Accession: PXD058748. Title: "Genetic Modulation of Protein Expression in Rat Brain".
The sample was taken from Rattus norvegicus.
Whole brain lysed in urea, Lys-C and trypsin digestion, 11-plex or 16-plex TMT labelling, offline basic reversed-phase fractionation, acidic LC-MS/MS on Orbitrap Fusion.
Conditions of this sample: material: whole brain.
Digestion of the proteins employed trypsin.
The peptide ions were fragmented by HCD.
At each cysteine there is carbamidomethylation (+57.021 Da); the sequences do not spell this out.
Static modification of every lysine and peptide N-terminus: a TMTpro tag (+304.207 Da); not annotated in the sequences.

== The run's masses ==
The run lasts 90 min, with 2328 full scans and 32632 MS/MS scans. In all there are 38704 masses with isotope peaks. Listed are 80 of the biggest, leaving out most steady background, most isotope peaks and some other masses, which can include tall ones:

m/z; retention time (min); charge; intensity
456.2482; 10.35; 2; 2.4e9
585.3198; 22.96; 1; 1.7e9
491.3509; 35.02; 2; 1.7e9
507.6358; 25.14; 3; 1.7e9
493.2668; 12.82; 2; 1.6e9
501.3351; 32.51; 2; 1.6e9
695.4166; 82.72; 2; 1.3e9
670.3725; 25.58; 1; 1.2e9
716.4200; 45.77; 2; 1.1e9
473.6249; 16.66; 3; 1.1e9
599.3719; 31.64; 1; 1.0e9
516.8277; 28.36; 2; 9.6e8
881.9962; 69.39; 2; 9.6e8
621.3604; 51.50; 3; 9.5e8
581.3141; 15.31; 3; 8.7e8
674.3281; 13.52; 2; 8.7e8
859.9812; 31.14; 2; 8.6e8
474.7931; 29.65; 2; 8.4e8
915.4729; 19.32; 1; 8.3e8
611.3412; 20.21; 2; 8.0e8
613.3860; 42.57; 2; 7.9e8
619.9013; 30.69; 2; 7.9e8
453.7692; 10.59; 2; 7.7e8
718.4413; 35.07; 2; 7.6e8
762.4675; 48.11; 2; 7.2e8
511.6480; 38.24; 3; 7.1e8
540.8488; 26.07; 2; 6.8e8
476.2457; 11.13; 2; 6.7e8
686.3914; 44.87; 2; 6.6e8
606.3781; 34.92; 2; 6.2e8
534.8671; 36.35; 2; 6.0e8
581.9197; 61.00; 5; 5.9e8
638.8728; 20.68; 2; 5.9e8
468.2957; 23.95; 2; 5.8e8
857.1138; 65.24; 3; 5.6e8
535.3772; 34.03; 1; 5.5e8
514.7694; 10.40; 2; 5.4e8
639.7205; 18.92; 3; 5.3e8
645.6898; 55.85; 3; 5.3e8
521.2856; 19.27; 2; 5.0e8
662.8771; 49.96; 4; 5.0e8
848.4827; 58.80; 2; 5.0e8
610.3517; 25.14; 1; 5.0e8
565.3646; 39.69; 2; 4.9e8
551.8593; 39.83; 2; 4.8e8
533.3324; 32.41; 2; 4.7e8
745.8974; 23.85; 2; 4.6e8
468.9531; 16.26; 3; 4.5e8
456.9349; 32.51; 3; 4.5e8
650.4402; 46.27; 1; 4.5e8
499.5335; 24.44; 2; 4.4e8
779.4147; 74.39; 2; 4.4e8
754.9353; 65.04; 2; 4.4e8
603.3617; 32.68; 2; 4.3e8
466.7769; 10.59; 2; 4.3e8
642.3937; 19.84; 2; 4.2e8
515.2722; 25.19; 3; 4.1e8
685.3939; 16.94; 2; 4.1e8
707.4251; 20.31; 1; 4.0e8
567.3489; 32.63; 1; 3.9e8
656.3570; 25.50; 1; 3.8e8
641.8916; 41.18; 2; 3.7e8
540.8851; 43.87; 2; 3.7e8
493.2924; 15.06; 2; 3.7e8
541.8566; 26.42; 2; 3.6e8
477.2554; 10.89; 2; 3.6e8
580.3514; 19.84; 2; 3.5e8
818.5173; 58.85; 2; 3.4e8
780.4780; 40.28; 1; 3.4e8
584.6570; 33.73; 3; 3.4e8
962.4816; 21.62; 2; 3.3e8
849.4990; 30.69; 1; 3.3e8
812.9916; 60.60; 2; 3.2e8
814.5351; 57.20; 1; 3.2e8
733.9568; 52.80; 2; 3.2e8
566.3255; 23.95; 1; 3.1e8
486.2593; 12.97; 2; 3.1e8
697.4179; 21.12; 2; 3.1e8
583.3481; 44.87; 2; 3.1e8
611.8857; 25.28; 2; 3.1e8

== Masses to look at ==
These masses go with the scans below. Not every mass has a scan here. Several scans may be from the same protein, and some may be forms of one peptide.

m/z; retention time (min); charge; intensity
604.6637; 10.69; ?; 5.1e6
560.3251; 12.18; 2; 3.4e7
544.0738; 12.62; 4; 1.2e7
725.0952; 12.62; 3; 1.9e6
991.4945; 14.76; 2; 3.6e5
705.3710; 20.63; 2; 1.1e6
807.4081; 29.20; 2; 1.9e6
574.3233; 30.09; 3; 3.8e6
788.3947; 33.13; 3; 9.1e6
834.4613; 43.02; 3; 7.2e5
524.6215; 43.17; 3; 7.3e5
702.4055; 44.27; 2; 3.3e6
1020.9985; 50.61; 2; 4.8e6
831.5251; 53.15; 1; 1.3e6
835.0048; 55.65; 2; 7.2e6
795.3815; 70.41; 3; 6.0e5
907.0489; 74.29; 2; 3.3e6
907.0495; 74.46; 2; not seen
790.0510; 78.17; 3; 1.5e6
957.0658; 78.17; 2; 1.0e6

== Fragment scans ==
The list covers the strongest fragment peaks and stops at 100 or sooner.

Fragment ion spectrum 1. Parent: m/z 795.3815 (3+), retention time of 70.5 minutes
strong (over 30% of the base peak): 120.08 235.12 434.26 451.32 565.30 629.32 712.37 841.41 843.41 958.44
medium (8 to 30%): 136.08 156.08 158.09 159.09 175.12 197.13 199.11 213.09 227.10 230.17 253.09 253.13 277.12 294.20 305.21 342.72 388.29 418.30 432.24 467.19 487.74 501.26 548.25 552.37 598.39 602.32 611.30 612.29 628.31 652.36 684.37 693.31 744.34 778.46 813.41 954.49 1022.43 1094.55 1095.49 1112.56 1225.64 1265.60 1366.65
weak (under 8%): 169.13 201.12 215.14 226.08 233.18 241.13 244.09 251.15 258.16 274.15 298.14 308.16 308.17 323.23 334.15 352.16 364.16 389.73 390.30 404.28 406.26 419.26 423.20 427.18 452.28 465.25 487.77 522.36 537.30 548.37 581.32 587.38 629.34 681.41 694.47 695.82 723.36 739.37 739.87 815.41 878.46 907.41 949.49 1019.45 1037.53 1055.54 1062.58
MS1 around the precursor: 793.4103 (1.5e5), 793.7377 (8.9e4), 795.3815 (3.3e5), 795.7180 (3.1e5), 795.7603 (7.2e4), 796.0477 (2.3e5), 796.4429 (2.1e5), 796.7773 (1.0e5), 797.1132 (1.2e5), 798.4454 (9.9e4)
Peptide: EMFEITGLHDVDQGWM(+15.99)R, probability 99%
Protein: Chitinase domain-containing protein 1 (Chid1, A0JPQ9)
Assigned peaks:
y1: 175.12
y5: 693.31
y7: 907.41
y8: 1022.43
b1: 434.26
b2: 565.30
b3: 712.37
b4: 841.41
b5: 954.49
b6: 1055.54
b7: 1112.56
b8: 1225.64
b10^2+: 739.37
y1-17: 158.09
y2-64: 258.16
y4-64: 501.26
y5-64: 629.32
y6-64: 744.34
y7-64: 843.41
y8-64: 958.44
y9-64: 1095.49
y11-64: 1265.60
y12-64: 1366.65
b6-18: 1037.53
b7-18: 1094.55
a1: 406.26
a2: 537.30
a3: 684.37
a4: 813.41
internal GLH: 308.17
internal HDV: 352.16
internal GLHD: 423.20
internal LHDV: 465.25
internal HDVD: 467.19
Imm-F: 120.08
Imm-W: 159.09
cleaved tag: 305.21
b10^2+ M+1: 739.87

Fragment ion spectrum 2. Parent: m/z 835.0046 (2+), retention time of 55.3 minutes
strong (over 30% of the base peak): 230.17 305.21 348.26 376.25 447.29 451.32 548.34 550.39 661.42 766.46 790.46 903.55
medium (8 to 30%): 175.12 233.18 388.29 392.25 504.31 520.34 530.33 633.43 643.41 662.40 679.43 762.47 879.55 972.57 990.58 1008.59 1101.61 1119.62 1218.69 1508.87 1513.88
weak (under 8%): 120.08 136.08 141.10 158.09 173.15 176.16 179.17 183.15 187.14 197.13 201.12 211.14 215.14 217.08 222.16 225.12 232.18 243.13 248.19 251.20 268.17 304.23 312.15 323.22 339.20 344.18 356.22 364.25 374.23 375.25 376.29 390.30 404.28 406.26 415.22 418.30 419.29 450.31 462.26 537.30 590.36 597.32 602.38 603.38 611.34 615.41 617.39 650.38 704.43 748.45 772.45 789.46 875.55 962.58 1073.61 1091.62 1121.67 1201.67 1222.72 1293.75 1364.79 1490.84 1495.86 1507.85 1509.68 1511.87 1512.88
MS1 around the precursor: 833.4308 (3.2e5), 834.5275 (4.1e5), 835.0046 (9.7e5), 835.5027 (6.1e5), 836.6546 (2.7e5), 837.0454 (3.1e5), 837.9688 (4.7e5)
Peptide: AATLELSEVK, probability 99%
Protein: Golgin A3 (Golga3, D3ZLD5)
Assigned peaks:
y1: 451.32
y2: 550.39
y3: 679.43
y4: 766.46
y5: 879.55
y6: 1008.59
y7: 1121.67
y8: 1222.72
y9: 1293.75
b1: 376.25
b2: 447.29
b3: 548.34
b4: 661.42
b5: 790.46
b6: 903.55
b7: 990.58
b8: 1119.62
b9: 1218.69
y3-17: 662.40
y4-18: 748.45
b3-18: 530.33
b4-18: 643.41
b5-18: 772.45
b7-18: 972.57
b8-18: 1101.61
a1: 348.26
a2: 419.29
a3: 520.34
a4: 633.43
a5: 762.47
a6: 875.55
a7: 962.58
a8: 1091.62
internal TL-28: 187.14
internal TL-18: 197.13
internal LS: 201.12
internal TL: 215.14
internal SE: 217.08
internal LE-18: 225.12
internal LE: 243.13
internal TLE: 344.18
internal LEL: 356.22
internal ATLE: 415.22
cleaved tag: 305.21

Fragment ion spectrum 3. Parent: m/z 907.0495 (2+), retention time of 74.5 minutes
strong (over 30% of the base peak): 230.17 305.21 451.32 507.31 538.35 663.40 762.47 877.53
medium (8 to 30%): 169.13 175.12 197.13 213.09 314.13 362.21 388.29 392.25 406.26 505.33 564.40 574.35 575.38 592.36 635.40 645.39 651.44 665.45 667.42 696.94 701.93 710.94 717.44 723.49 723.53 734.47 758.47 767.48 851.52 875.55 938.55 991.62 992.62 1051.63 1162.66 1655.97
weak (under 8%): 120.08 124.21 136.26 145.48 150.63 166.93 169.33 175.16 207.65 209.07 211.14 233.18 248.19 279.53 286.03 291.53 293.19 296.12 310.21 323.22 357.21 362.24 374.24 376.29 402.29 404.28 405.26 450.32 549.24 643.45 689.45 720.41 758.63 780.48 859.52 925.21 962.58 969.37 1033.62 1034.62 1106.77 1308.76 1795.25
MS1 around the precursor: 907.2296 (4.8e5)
Peptide: SLSAVLSAELSK, probability 99%
Protein: Reticulon-4 (Rtn4, Q9JK11)
Assigned peaks:
y1: 451.32
y2: 538.35
y3: 651.44
y4: 780.48
y5: 851.52
y6: 938.55
y7: 1051.63
y10: 1308.76
b1: 392.25
b2: 505.33
b3: 592.36
b4: 663.40
b5: 762.47
b6: 875.55
b7: 962.58
b8: 1033.62
b9: 1162.66
b3-18: 574.35
b4-18: 645.39
a4: 635.40
a5: 734.47
cleaved tag: 305.21
b8 M+1: 1034.62

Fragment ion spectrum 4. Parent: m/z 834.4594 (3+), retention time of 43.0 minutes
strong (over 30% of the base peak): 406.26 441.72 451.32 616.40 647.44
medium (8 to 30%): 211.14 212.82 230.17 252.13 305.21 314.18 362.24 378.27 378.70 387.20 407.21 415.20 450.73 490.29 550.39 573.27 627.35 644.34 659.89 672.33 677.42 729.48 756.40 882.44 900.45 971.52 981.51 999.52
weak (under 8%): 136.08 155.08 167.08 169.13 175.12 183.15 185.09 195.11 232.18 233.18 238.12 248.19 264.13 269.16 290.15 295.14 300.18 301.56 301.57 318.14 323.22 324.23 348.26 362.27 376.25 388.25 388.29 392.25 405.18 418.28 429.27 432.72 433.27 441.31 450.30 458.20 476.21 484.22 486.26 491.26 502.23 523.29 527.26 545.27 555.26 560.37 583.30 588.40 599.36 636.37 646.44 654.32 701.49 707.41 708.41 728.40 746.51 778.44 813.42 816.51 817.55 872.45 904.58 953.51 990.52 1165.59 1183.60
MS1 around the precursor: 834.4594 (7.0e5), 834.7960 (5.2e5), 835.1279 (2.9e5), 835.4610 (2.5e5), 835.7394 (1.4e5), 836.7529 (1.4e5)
Peptide: AGGHEGSVPSPPGYSAVPVK, probability 99%
Protein: Ribosomal RNA-processing protein 7 homolog A (Rrp7a, D4AE65)
Assigned peaks:
y1: 451.32
y2: 550.39
y3: 647.44
y3^2+: 324.23
y4: 746.51
y5: 817.55
y6: 904.58
y10^2+: 659.89
b1: 376.25
b2: 433.27
b3: 490.29
b4: 627.35
b4^2+: 314.18
b5: 756.40
b5^2+: 378.70
b6: 813.42
b6^2+: 407.21
b7: 900.45
b7^2+: 450.73
b8: 999.52
b10: 1183.60
y4-17: 729.48
b7-18: 882.44
b7-18^2+: 441.72
b8-18: 981.51
b8-18^2+: 491.26
b10-18: 1165.59
b10-18^2+: 583.30
a1: 348.26
a4: 599.36
a5: 728.40
a7: 872.45
a8: 971.52
internal PG: 155.08
internal PS-18: 167.08
internal PS: 185.09
internal PP: 195.11
internal PPG: 252.13
internal PGY: 318.14
internal PGYS: 405.18
internal PPGY: 415.20
internal PGYSA: 476.21
internal PPGYS: 502.23
internal PPGYSA: 573.27
Imm-Y: 136.08
cleaved tag: 305.21

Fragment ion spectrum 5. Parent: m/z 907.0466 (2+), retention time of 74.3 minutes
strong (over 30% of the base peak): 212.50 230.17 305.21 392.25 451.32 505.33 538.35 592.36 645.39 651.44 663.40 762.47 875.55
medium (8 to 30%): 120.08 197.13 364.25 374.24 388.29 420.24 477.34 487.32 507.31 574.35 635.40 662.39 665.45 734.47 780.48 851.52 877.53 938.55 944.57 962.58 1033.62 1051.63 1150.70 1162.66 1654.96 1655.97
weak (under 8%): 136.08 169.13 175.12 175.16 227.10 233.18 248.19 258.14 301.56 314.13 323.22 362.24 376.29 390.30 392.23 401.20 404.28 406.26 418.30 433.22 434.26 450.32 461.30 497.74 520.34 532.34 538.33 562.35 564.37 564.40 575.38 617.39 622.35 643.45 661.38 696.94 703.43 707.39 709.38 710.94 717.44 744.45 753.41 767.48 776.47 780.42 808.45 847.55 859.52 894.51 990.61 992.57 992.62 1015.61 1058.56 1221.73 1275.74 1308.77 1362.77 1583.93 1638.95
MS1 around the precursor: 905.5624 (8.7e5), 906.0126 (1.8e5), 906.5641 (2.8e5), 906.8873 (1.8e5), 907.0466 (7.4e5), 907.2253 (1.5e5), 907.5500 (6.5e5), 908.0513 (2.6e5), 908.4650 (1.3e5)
The same precursor as scan 3 and at about the same time. The peaks in common include scan 3's y1, y2, y3, y4, y5, y6, y7 and y10.
Peptide: SLSAVLSAELSK, probability 99%
Protein: Reticulon-4 (Rtn4, Q9JK11)
Assigned peaks:
y1: 451.32
y2: 538.35
y3: 651.44
y4: 780.48
y5: 851.52
y6: 938.55
y7: 1051.63
y8: 1150.70
y9: 1221.73
y10: 1308.77
b1: 392.25
b2: 505.33
b3: 592.36
b4: 663.40
b5: 762.47
b6: 875.55
b7: 962.58
b8: 1033.62
b9: 1162.66
b10: 1275.74
b11: 1362.77
y2-18: 520.34
b2-18: 487.32
b3-18: 574.35
b4-18: 645.39
b5-18: 744.45
b7-18: 944.57
b8-18: 1015.61
a1: 364.25
a2: 477.34
a3: 564.37
a4: 635.40
a5: 734.47
a6: 847.55
internal SAV: 258.14
internal LSAE: 401.20
cleaved tag: 305.21
Likely interfering peptide: TTPLKPSSLPVIPDTIK (3+, m/z 907.23): b2 507.31, y2 564.40, y3 665.45, b4 717.44, y5 877.53, y6 990.61

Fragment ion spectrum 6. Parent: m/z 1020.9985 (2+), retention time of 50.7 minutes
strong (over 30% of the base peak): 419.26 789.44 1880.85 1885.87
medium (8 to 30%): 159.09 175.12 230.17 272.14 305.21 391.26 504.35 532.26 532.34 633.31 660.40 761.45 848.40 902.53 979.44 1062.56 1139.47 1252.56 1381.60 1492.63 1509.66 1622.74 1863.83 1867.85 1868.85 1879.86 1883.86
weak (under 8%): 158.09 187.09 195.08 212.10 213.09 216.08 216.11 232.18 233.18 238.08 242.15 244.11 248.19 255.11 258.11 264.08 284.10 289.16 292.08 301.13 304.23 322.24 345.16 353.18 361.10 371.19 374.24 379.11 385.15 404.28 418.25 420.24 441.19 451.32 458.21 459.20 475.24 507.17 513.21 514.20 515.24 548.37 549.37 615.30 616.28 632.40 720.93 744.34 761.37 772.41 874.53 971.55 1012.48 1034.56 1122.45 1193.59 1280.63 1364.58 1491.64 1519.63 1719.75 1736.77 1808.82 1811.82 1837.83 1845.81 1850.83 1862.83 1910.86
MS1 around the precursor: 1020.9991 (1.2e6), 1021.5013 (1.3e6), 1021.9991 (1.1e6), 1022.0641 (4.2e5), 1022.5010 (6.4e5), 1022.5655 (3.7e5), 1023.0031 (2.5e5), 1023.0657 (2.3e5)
Peptide: NIQEICMSQTGWNR, probability 99%
Protein: Glucose-6-phosphate 1-dehydrogenase (G6pdx, P05370)
Assigned peaks:
y1: 175.12
y2: 289.16
y3: 475.24
y4: 532.26
y5: 633.31
y6: 761.37
y7: 848.40
y8: 979.44
y9: 1139.47
y10: 1252.56
y11: 1381.60
y12: 1509.66
y13: 1622.74
b1: 419.26
b2: 532.34
b3: 660.40
b4: 789.44
b5: 902.53
b6: 1062.56
b7: 1193.59
b8: 1280.63
y1-17: 158.09
y2-17: 272.14
y3-17: 458.21
y4-17: 515.24
y5-18: 615.30
y5-17: 616.28
y6-17: 744.34
y9-17: 1122.45
y12-18: 1491.64
y12-17: 1492.63
b4-17: 772.41
a1: 391.26
a2: 504.35
a3: 632.40
a4: 761.45
a5: 874.53
a6: 1034.56
parent-17^2+: 1012.48
internal GW-28: 216.11
internal IQ: 242.15
internal GW: 244.11
internal QE: 258.11
internal CM-28: 264.08
internal CM: 292.08
internal WN: 301.13
internal TGW: 345.16
internal IQE-18: 353.18
internal CMS-18: 361.10
internal IQE: 371.19
internal CMS: 379.11
internal TGWN: 459.20
internal CMSQ: 507.17
Imm-W: 159.09
cleaved tag: 305.21

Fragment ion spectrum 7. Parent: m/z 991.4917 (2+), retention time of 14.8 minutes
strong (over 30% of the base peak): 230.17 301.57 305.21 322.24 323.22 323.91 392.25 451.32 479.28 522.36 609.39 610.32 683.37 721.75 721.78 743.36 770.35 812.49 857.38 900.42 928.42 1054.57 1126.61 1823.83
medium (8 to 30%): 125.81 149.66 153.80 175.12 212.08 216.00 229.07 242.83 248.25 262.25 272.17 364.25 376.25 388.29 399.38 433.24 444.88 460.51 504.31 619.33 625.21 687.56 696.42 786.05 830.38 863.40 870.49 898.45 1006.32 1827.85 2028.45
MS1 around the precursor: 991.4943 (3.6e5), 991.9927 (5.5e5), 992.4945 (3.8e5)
Peptide: SSMCSAPSSSSSAK, probability 99%
Protein: MTSS I-BAR domain containing 2 (Mtss2, D4A3S6)
Assigned peaks:
y1: 451.32
y2: 522.36
y3: 609.39
y4: 696.42
y6: 870.49
y8: 1054.57
b1: 392.25
b2: 479.28
b3: 610.32
b4: 770.35
b5: 857.38
b6: 928.42
y12-18^2+: 743.36
a1: 364.25
a6: 900.42
cleaved tag: 305.21

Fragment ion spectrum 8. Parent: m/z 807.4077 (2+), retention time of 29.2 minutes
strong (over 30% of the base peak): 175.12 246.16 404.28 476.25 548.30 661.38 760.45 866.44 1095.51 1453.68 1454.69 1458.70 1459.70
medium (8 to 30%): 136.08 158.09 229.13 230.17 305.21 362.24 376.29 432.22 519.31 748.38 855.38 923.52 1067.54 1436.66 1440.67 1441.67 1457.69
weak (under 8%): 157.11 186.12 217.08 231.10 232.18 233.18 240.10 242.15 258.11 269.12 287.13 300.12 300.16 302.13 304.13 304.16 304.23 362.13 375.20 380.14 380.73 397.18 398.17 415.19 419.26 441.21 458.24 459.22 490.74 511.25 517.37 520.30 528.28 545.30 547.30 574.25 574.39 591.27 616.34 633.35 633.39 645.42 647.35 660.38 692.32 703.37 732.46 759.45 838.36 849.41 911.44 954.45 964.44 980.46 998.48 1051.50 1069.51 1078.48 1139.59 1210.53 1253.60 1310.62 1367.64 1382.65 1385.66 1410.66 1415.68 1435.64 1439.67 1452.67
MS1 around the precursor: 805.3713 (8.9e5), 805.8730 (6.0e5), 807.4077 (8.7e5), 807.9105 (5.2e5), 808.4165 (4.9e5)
Peptide: VDNDYSALQER, probability 99%
Protein: URI1, prefoldin-like chaperone (Uri1, A0ABK0M3M5)
Assigned peaks:
y1: 175.12
y2: 304.16
y3: 432.22
y4: 545.30
y5: 616.34
y6: 703.37
y7: 866.44
y9: 1095.51
y10: 1210.53
b1: 404.28
b2: 519.31
b3: 633.35
b4: 748.38
b5: 911.44
b6: 998.48
b7: 1069.51
y1-18: 157.11
y1-17: 158.09
y2-17: 287.13
y3-17: 415.19
y4-17: 528.28
y7-17: 849.41
y8-17: 964.44
y9-17: 1078.48
b6-18: 980.46
b7-18: 1051.50
a1: 376.29
Imm-Y: 136.08
cleaved tag: 305.21
Likely interfering peptide: GGELVYTDTEAR (2+, m/z 807.92): y2 246.16, y3 375.20, b2 419.26, y4 476.25, b3 548.30, y5 591.27, b4 661.38, y6 692.32, b5 760.45, y7 855.38, b6 923.52, y8 954.45, y9 1067.54, b8 1139.59, y11 1253.60

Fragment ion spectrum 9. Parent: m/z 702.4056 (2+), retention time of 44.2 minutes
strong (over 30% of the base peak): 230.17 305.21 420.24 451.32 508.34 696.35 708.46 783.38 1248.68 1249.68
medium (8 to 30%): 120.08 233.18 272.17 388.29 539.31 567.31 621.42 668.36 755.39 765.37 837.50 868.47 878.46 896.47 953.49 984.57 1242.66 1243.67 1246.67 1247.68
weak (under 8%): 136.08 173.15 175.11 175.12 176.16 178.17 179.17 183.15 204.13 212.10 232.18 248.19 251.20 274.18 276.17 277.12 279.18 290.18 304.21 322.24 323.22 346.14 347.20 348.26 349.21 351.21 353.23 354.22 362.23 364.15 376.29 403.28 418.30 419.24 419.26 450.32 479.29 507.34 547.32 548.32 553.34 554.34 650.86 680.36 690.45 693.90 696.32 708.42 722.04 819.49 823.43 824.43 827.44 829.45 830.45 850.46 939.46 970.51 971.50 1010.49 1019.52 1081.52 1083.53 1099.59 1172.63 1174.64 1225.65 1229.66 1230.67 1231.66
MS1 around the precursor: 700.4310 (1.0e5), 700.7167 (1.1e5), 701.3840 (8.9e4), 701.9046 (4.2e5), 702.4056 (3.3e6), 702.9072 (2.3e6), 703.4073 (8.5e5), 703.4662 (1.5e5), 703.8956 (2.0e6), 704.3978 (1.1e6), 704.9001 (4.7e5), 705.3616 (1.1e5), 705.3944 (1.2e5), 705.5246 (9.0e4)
Peptide: DFESLGK, probability 99%
Protein: Calsyntenin-3 (Clstn3, Q8R553)
Assigned peaks:
y1: 451.32
y2: 508.34
y3: 621.42
y4: 708.46
y5: 837.50
y5^2+: 419.26
y6: 984.57
b1: 420.24
b2: 567.31
b3: 696.35
b4: 783.38
b5: 896.47
b6: 953.49
y4-18: 690.45
y5-18: 819.49
b4-18: 765.37
b5-18: 878.46
a2: 539.31
a3: 668.36
a4: 755.39
a5: 868.47
internal FE: 277.12
internal FES-18: 346.14
internal FES: 364.15
Imm-F: 120.08
cleaved tag: 305.21

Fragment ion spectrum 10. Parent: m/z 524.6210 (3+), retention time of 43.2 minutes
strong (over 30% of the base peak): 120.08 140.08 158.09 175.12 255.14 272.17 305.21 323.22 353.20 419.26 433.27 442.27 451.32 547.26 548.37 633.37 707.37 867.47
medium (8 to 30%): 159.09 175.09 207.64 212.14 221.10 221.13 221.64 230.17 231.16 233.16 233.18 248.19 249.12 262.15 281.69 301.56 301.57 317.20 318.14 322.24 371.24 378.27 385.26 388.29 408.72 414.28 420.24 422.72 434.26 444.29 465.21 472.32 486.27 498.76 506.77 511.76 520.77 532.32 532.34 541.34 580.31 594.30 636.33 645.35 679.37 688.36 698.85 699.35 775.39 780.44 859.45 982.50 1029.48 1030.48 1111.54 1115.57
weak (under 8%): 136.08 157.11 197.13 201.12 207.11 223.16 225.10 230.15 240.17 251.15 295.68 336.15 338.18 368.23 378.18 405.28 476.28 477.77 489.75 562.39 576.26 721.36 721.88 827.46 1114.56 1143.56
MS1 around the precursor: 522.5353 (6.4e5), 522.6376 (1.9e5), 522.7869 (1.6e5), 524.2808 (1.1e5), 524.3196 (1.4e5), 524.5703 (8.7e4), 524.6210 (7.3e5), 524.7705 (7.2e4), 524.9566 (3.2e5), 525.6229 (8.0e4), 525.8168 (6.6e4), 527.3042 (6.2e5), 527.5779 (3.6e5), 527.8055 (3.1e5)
Peptide: REDSFTFIPR, probability 99%
Protein: Guanylate cyclase soluble subunit alpha-2 (Gucy1a2, Q9WVI4)
Assigned peaks:
y1: 175.12
y2: 272.17
y3: 385.26
y4: 532.32
y5: 633.37
y6: 780.44
y7: 867.47
y8: 982.50
y9: 1111.54
b1^2+: 231.16
b2^2+: 295.68
b3^2+: 353.20
b6^2+: 520.77
b7^2+: 594.30
y1-18: 157.11
y1-17: 158.09
y2-17: 255.14
y3-17: 368.23
b3-17: 688.36
b4-17: 775.39
b6-18^2+: 511.76
internal FT-28: 221.13
internal FT: 249.12
internal SFT-18: 318.14
internal SFT: 336.15
Imm-F: 120.08
cleaved tag: 305.21

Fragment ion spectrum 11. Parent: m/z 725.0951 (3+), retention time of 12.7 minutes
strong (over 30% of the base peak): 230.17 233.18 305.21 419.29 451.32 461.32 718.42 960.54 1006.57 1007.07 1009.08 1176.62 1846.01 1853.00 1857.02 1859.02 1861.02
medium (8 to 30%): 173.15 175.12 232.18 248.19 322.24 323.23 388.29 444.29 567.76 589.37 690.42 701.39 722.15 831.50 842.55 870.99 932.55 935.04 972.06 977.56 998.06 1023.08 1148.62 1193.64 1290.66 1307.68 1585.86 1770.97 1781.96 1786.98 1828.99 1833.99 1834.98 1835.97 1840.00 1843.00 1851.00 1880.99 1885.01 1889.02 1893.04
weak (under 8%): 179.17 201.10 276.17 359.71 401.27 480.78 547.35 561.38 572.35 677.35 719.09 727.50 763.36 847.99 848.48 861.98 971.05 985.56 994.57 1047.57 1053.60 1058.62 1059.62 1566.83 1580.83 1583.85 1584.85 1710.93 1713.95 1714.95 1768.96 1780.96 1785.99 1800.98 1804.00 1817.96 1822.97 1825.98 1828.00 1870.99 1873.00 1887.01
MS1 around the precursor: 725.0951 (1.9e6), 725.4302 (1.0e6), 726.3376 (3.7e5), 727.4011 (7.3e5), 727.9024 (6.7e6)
Peptide: RQELESENKK, probability 99%
Protein: Unconventional myosin-Va (Myo5a, Q9QYF3) (or a close relative)
Assigned peaks:
y1: 451.32
b1: 461.32
b2: 589.37
b3: 718.42
b3^2+: 359.71
b4: 831.50
b5: 960.54
b5^2+: 480.78
b6: 1047.57
b7: 1176.62
b8: 1290.66
b9^2+: 861.98
y9-18^2+: 847.99
b2-17: 572.35
b3-17: 701.39
a2: 561.38
a3: 690.42
a5: 932.55
a7: 1148.62
parent-18^3+: 719.09
cleaved tag: 305.21
y9-18^2+ M+1: 848.48

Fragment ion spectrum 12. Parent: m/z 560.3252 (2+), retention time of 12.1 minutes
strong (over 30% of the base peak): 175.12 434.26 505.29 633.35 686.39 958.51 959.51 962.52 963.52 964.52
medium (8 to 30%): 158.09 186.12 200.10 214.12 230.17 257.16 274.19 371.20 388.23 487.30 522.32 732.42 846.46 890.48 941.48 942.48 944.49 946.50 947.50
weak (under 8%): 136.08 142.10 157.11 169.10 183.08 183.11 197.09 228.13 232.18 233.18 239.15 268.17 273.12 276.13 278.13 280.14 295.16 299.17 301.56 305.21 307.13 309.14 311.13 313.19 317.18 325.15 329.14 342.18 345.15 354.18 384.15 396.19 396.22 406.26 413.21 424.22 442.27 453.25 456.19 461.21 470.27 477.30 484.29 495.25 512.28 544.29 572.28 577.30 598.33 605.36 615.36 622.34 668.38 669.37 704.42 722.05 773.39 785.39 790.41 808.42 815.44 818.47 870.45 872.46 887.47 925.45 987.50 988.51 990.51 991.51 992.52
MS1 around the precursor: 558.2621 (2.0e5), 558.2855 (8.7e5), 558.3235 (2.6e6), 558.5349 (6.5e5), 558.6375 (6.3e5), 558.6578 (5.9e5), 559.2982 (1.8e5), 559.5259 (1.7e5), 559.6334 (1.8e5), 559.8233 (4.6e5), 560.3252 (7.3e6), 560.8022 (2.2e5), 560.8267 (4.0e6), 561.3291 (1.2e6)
Peptide: EAQVNVR, probability 99%
Protein: Thyroid hormone receptor-associated protein 3 (Thrap3, Q5M7V8)
Assigned peaks:
y1: 175.12
y2: 274.19
y3: 388.23
y4: 487.30
y5: 615.36
y6: 686.39
b1: 434.26
b2: 505.29
b3: 633.35
b4: 732.42
b5: 846.46
y1-18: 157.11
y1-17: 158.09
y2-17: 257.16
y3-17: 371.20
y4-17: 470.27
y5-17: 598.33
y6-17: 669.37
a1: 406.26
a2: 477.30
a3: 605.36
a4: 704.42
a5: 818.47
internal AQV: 299.17
internal VNV: 313.19
internal QVN: 342.18
internal AQVN: 413.21
cleaved tag: 305.21

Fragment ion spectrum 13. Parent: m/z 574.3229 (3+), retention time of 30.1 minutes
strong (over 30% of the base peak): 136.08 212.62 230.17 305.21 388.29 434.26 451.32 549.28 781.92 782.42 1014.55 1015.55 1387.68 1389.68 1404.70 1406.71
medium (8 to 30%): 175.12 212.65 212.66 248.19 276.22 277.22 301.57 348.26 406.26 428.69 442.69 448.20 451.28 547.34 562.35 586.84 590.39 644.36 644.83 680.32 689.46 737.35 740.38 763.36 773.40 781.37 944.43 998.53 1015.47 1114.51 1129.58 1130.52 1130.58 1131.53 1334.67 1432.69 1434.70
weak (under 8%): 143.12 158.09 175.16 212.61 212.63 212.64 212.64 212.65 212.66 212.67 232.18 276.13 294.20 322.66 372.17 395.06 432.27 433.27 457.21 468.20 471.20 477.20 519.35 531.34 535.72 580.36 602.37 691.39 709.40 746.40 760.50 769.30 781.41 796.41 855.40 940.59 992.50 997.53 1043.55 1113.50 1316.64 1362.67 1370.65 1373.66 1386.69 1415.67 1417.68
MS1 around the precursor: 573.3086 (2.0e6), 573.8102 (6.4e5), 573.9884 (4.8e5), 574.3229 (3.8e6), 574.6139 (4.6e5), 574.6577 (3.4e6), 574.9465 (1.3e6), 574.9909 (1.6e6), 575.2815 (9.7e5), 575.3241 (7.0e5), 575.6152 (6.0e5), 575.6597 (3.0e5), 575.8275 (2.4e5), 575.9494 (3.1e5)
Peptide: EDMTYAVRK, probability 99%
Protein: Serine/arginine-rich splicing factor 1 (Srsf1, A0A8I6GMR8)
Assigned peaks:
y1: 451.32
y5: 940.59
y7^2+: 586.84
y8^2+: 644.36
b1: 434.26
b2: 549.28
b3: 680.32
b4: 781.37
b5: 944.43
b6: 1015.47
y2-17: 590.39
y3-17: 689.46
y4-17: 760.50
b4-18: 763.36
a1: 406.26
Imm-Y: 136.08
cleaved tag: 305.21

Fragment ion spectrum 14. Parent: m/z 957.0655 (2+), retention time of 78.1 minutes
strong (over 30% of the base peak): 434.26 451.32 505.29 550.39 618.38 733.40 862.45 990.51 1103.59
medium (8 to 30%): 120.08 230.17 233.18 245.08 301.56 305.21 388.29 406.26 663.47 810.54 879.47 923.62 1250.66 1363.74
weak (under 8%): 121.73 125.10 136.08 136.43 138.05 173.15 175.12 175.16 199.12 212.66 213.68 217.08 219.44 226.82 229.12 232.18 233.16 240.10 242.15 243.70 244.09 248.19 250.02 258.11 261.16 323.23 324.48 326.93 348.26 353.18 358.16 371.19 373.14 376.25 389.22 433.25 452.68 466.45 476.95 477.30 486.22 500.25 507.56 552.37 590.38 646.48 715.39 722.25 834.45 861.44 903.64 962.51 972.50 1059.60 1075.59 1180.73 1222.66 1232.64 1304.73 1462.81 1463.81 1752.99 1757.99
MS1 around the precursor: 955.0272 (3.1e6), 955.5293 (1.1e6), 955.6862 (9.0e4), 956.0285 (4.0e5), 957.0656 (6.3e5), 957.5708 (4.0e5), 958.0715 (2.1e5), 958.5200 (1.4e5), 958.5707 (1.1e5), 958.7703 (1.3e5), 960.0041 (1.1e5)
Peptide: EALDEQLFLVK, probability 99%
Protein: Janus kinase and microtubule interacting protein 2 (Jakmip2, A0A0G2JT21)
Assigned peaks:
y1: 451.32
y2: 550.39
y3: 663.47
y4: 810.54
y5: 923.62
y7: 1180.73
b1: 434.26
b2: 505.29
b3: 618.38
b4: 733.40
b5: 862.45
b6: 990.51
b7: 1103.59
b8: 1250.66
b9: 1363.74
b10: 1462.81
b4-18: 715.39
b6-18: 972.50
b8-18: 1232.64
a1: 406.26
a2: 477.30
a3: 590.38
a5: 834.45
a6: 962.51
a7: 1075.59
a8: 1222.66
internal DE-28: 217.08
internal LD: 229.12
internal LF-28: 233.16
internal EQ-18: 240.10
internal QL: 242.15
internal DE: 245.08
internal EQ: 258.11
internal LF: 261.16
internal EQL-18: 353.18
internal LDE: 358.16
internal EQL: 371.19
internal DEQ: 373.14
internal QLF: 389.22
internal LDEQ: 486.22
Imm-F: 120.08
cleaved tag: 305.21
b10 M+1: 1463.81

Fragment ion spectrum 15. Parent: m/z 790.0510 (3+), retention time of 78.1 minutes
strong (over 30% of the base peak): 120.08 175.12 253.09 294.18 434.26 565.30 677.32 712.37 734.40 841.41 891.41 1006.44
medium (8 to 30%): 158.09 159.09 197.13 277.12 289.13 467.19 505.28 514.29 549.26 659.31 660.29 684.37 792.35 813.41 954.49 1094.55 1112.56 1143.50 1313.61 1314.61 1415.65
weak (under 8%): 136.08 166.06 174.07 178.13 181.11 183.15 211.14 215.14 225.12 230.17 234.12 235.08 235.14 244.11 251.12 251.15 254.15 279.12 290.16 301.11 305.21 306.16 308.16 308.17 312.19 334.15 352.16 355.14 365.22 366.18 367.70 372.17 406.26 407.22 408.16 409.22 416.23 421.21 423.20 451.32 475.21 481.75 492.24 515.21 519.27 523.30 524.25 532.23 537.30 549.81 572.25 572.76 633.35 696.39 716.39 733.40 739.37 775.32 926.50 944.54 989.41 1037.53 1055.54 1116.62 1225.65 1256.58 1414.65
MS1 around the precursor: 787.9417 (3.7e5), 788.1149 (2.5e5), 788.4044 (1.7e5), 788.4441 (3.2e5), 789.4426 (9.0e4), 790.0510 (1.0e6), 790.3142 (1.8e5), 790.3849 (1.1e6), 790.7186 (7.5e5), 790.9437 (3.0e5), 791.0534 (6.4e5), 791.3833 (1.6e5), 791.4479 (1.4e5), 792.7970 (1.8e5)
Relative to scan 1, the neutral mass is about 15.99 Da lighter. Recurring here: scan 1's b3, b4, b5, b6, b7, b8, b10^2+ and y1. Moved by the same mass: that scan's y5 to 677.32, y7 to 891.41, y8 to 1006.44.
Peptide: EMFEITGLHDVDQGWMR, probability 99%
Protein: Chitinase domain-containing protein 1 (Chid1, A0JPQ9)
Assigned peaks:
y1: 175.12
y2: 306.16
y3: 492.24
y4: 549.26
y5: 677.32
y6: 792.35
y7: 891.41
y8: 1006.44
y9: 1143.50
y9^2+: 572.25
y10: 1256.58
y11: 1313.61
y12: 1414.65
b1: 434.26
b2: 565.30
b3: 712.37
b4: 841.41
b5: 954.49
b6: 1055.54
b7: 1112.56
b8: 1225.65
b10^2+: 739.37
y1-17: 158.09
y2-17: 289.13
y3-17: 475.21
y4-17: 532.23
y5-17: 660.29
y6-17: 775.32
y8-17: 989.41
b6-18: 1037.53
b7-18: 1094.55
a1: 406.26
a2: 537.30
a3: 684.37
a4: 813.41
a5: 926.50
internal IT-18: 197.13
internal IT: 215.14
internal GW: 244.11
internal MF-28: 251.12
internal LH: 251.15
internal HD: 253.09
internal FE: 277.12
internal MF: 279.12
internal DQG: 301.11
internal GLH: 308.17
internal HDV: 352.16
internal LHD: 366.18
internal QGW: 372.17
internal MFE: 408.16
internal TGLH: 409.22
internal GLHD: 423.20
internal HDVD: 467.19
Imm-F: 120.08
Imm-W: 159.09
cleaved tag: 305.21
y9^2+ M+1: 572.76
y11 M+1: 1314.61
y12 M+1: 1415.65

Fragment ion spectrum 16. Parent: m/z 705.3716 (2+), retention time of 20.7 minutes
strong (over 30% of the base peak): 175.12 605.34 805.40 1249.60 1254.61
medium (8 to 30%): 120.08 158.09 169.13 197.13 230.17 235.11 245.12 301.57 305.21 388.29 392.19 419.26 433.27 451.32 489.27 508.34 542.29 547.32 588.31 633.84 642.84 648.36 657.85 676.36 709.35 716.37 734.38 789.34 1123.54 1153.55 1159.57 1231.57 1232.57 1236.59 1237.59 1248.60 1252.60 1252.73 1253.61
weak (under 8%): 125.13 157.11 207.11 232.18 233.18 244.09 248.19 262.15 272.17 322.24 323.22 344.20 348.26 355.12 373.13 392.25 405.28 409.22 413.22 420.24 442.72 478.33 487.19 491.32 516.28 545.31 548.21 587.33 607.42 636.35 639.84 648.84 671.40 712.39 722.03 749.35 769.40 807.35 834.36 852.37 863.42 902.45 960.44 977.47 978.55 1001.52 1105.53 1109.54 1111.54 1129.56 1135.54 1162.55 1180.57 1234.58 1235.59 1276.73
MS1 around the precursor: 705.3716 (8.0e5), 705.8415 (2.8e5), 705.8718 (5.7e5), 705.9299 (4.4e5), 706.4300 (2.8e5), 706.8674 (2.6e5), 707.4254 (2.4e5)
Peptide: QNEEPVFSR, probability 99%
Protein: Inactive dipeptidyl peptidase 10 (Dpp10, Q6Q629)
Assigned peaks:
y1: 175.12
y2: 262.15
y3: 409.22
y5: 605.34
y6: 734.38
y7: 863.42
y8: 977.47
b1: 433.27
b2: 547.32
b3: 676.36
b4: 805.40
b5: 902.45
b6: 1001.52
y1-18: 157.11
y1-17: 158.09
y2-17: 245.12
y3-17: 392.19
y5-18: 587.33
y5-17: 588.31
y6-18: 716.37
y8-17: 960.44
a1: 405.28
a3: 648.36
internal PVF: 344.20
internal NEE-18: 355.12
internal NEE: 373.13
Imm-F: 120.08
cleaved tag: 305.21

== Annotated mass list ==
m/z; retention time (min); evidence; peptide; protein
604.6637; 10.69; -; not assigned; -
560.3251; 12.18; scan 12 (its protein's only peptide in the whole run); EAQVNVR; Thrap3 (rests on one peptide)
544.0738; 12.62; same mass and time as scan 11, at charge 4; RQELESENKK; Myo5a (or a close relative)
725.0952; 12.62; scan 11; RQELESENKK; Myo5a (or a close relative)
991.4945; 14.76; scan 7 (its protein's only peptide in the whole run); SSMCSAPSSSSSAK; Mtss2 (rests on one peptide)
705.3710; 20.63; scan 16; QNEEPVFSR; Dpp10
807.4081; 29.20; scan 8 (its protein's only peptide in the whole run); VDNDYSALQER; Uri1 (rests on one peptide)
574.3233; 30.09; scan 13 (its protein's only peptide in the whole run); EDMTYAVRK; Srsf1 (rests on one peptide)
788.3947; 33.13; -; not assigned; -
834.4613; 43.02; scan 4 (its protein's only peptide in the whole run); AGGHEGSVPSPPGYSAVPVK; Rrp7a (rests on one peptide)
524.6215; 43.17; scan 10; REDSFTFIPR; Gucy1a2
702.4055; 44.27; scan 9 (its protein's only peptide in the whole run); DFESLGK; Clstn3 (rests on one peptide)
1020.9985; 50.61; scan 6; NIQEICMSQTGWNR; G6pdx
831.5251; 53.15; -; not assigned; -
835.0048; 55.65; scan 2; AATLELSEVK; Golga3
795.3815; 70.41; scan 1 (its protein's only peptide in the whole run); EMFEITGLHDVDQGWM(+15.99)R; Chid1 (rests on one peptide)
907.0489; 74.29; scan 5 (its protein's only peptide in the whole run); SLSAVLSAELSK; Rtn4 (rests on one peptide)
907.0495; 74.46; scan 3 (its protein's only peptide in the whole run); SLSAVLSAELSK; Rtn4 (rests on one peptide)
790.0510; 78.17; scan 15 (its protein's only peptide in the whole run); EMFEITGLHDVDQGWMR; Chid1 (rests on one peptide)
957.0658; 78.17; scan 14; EALDEQLFLVK; Jakmip2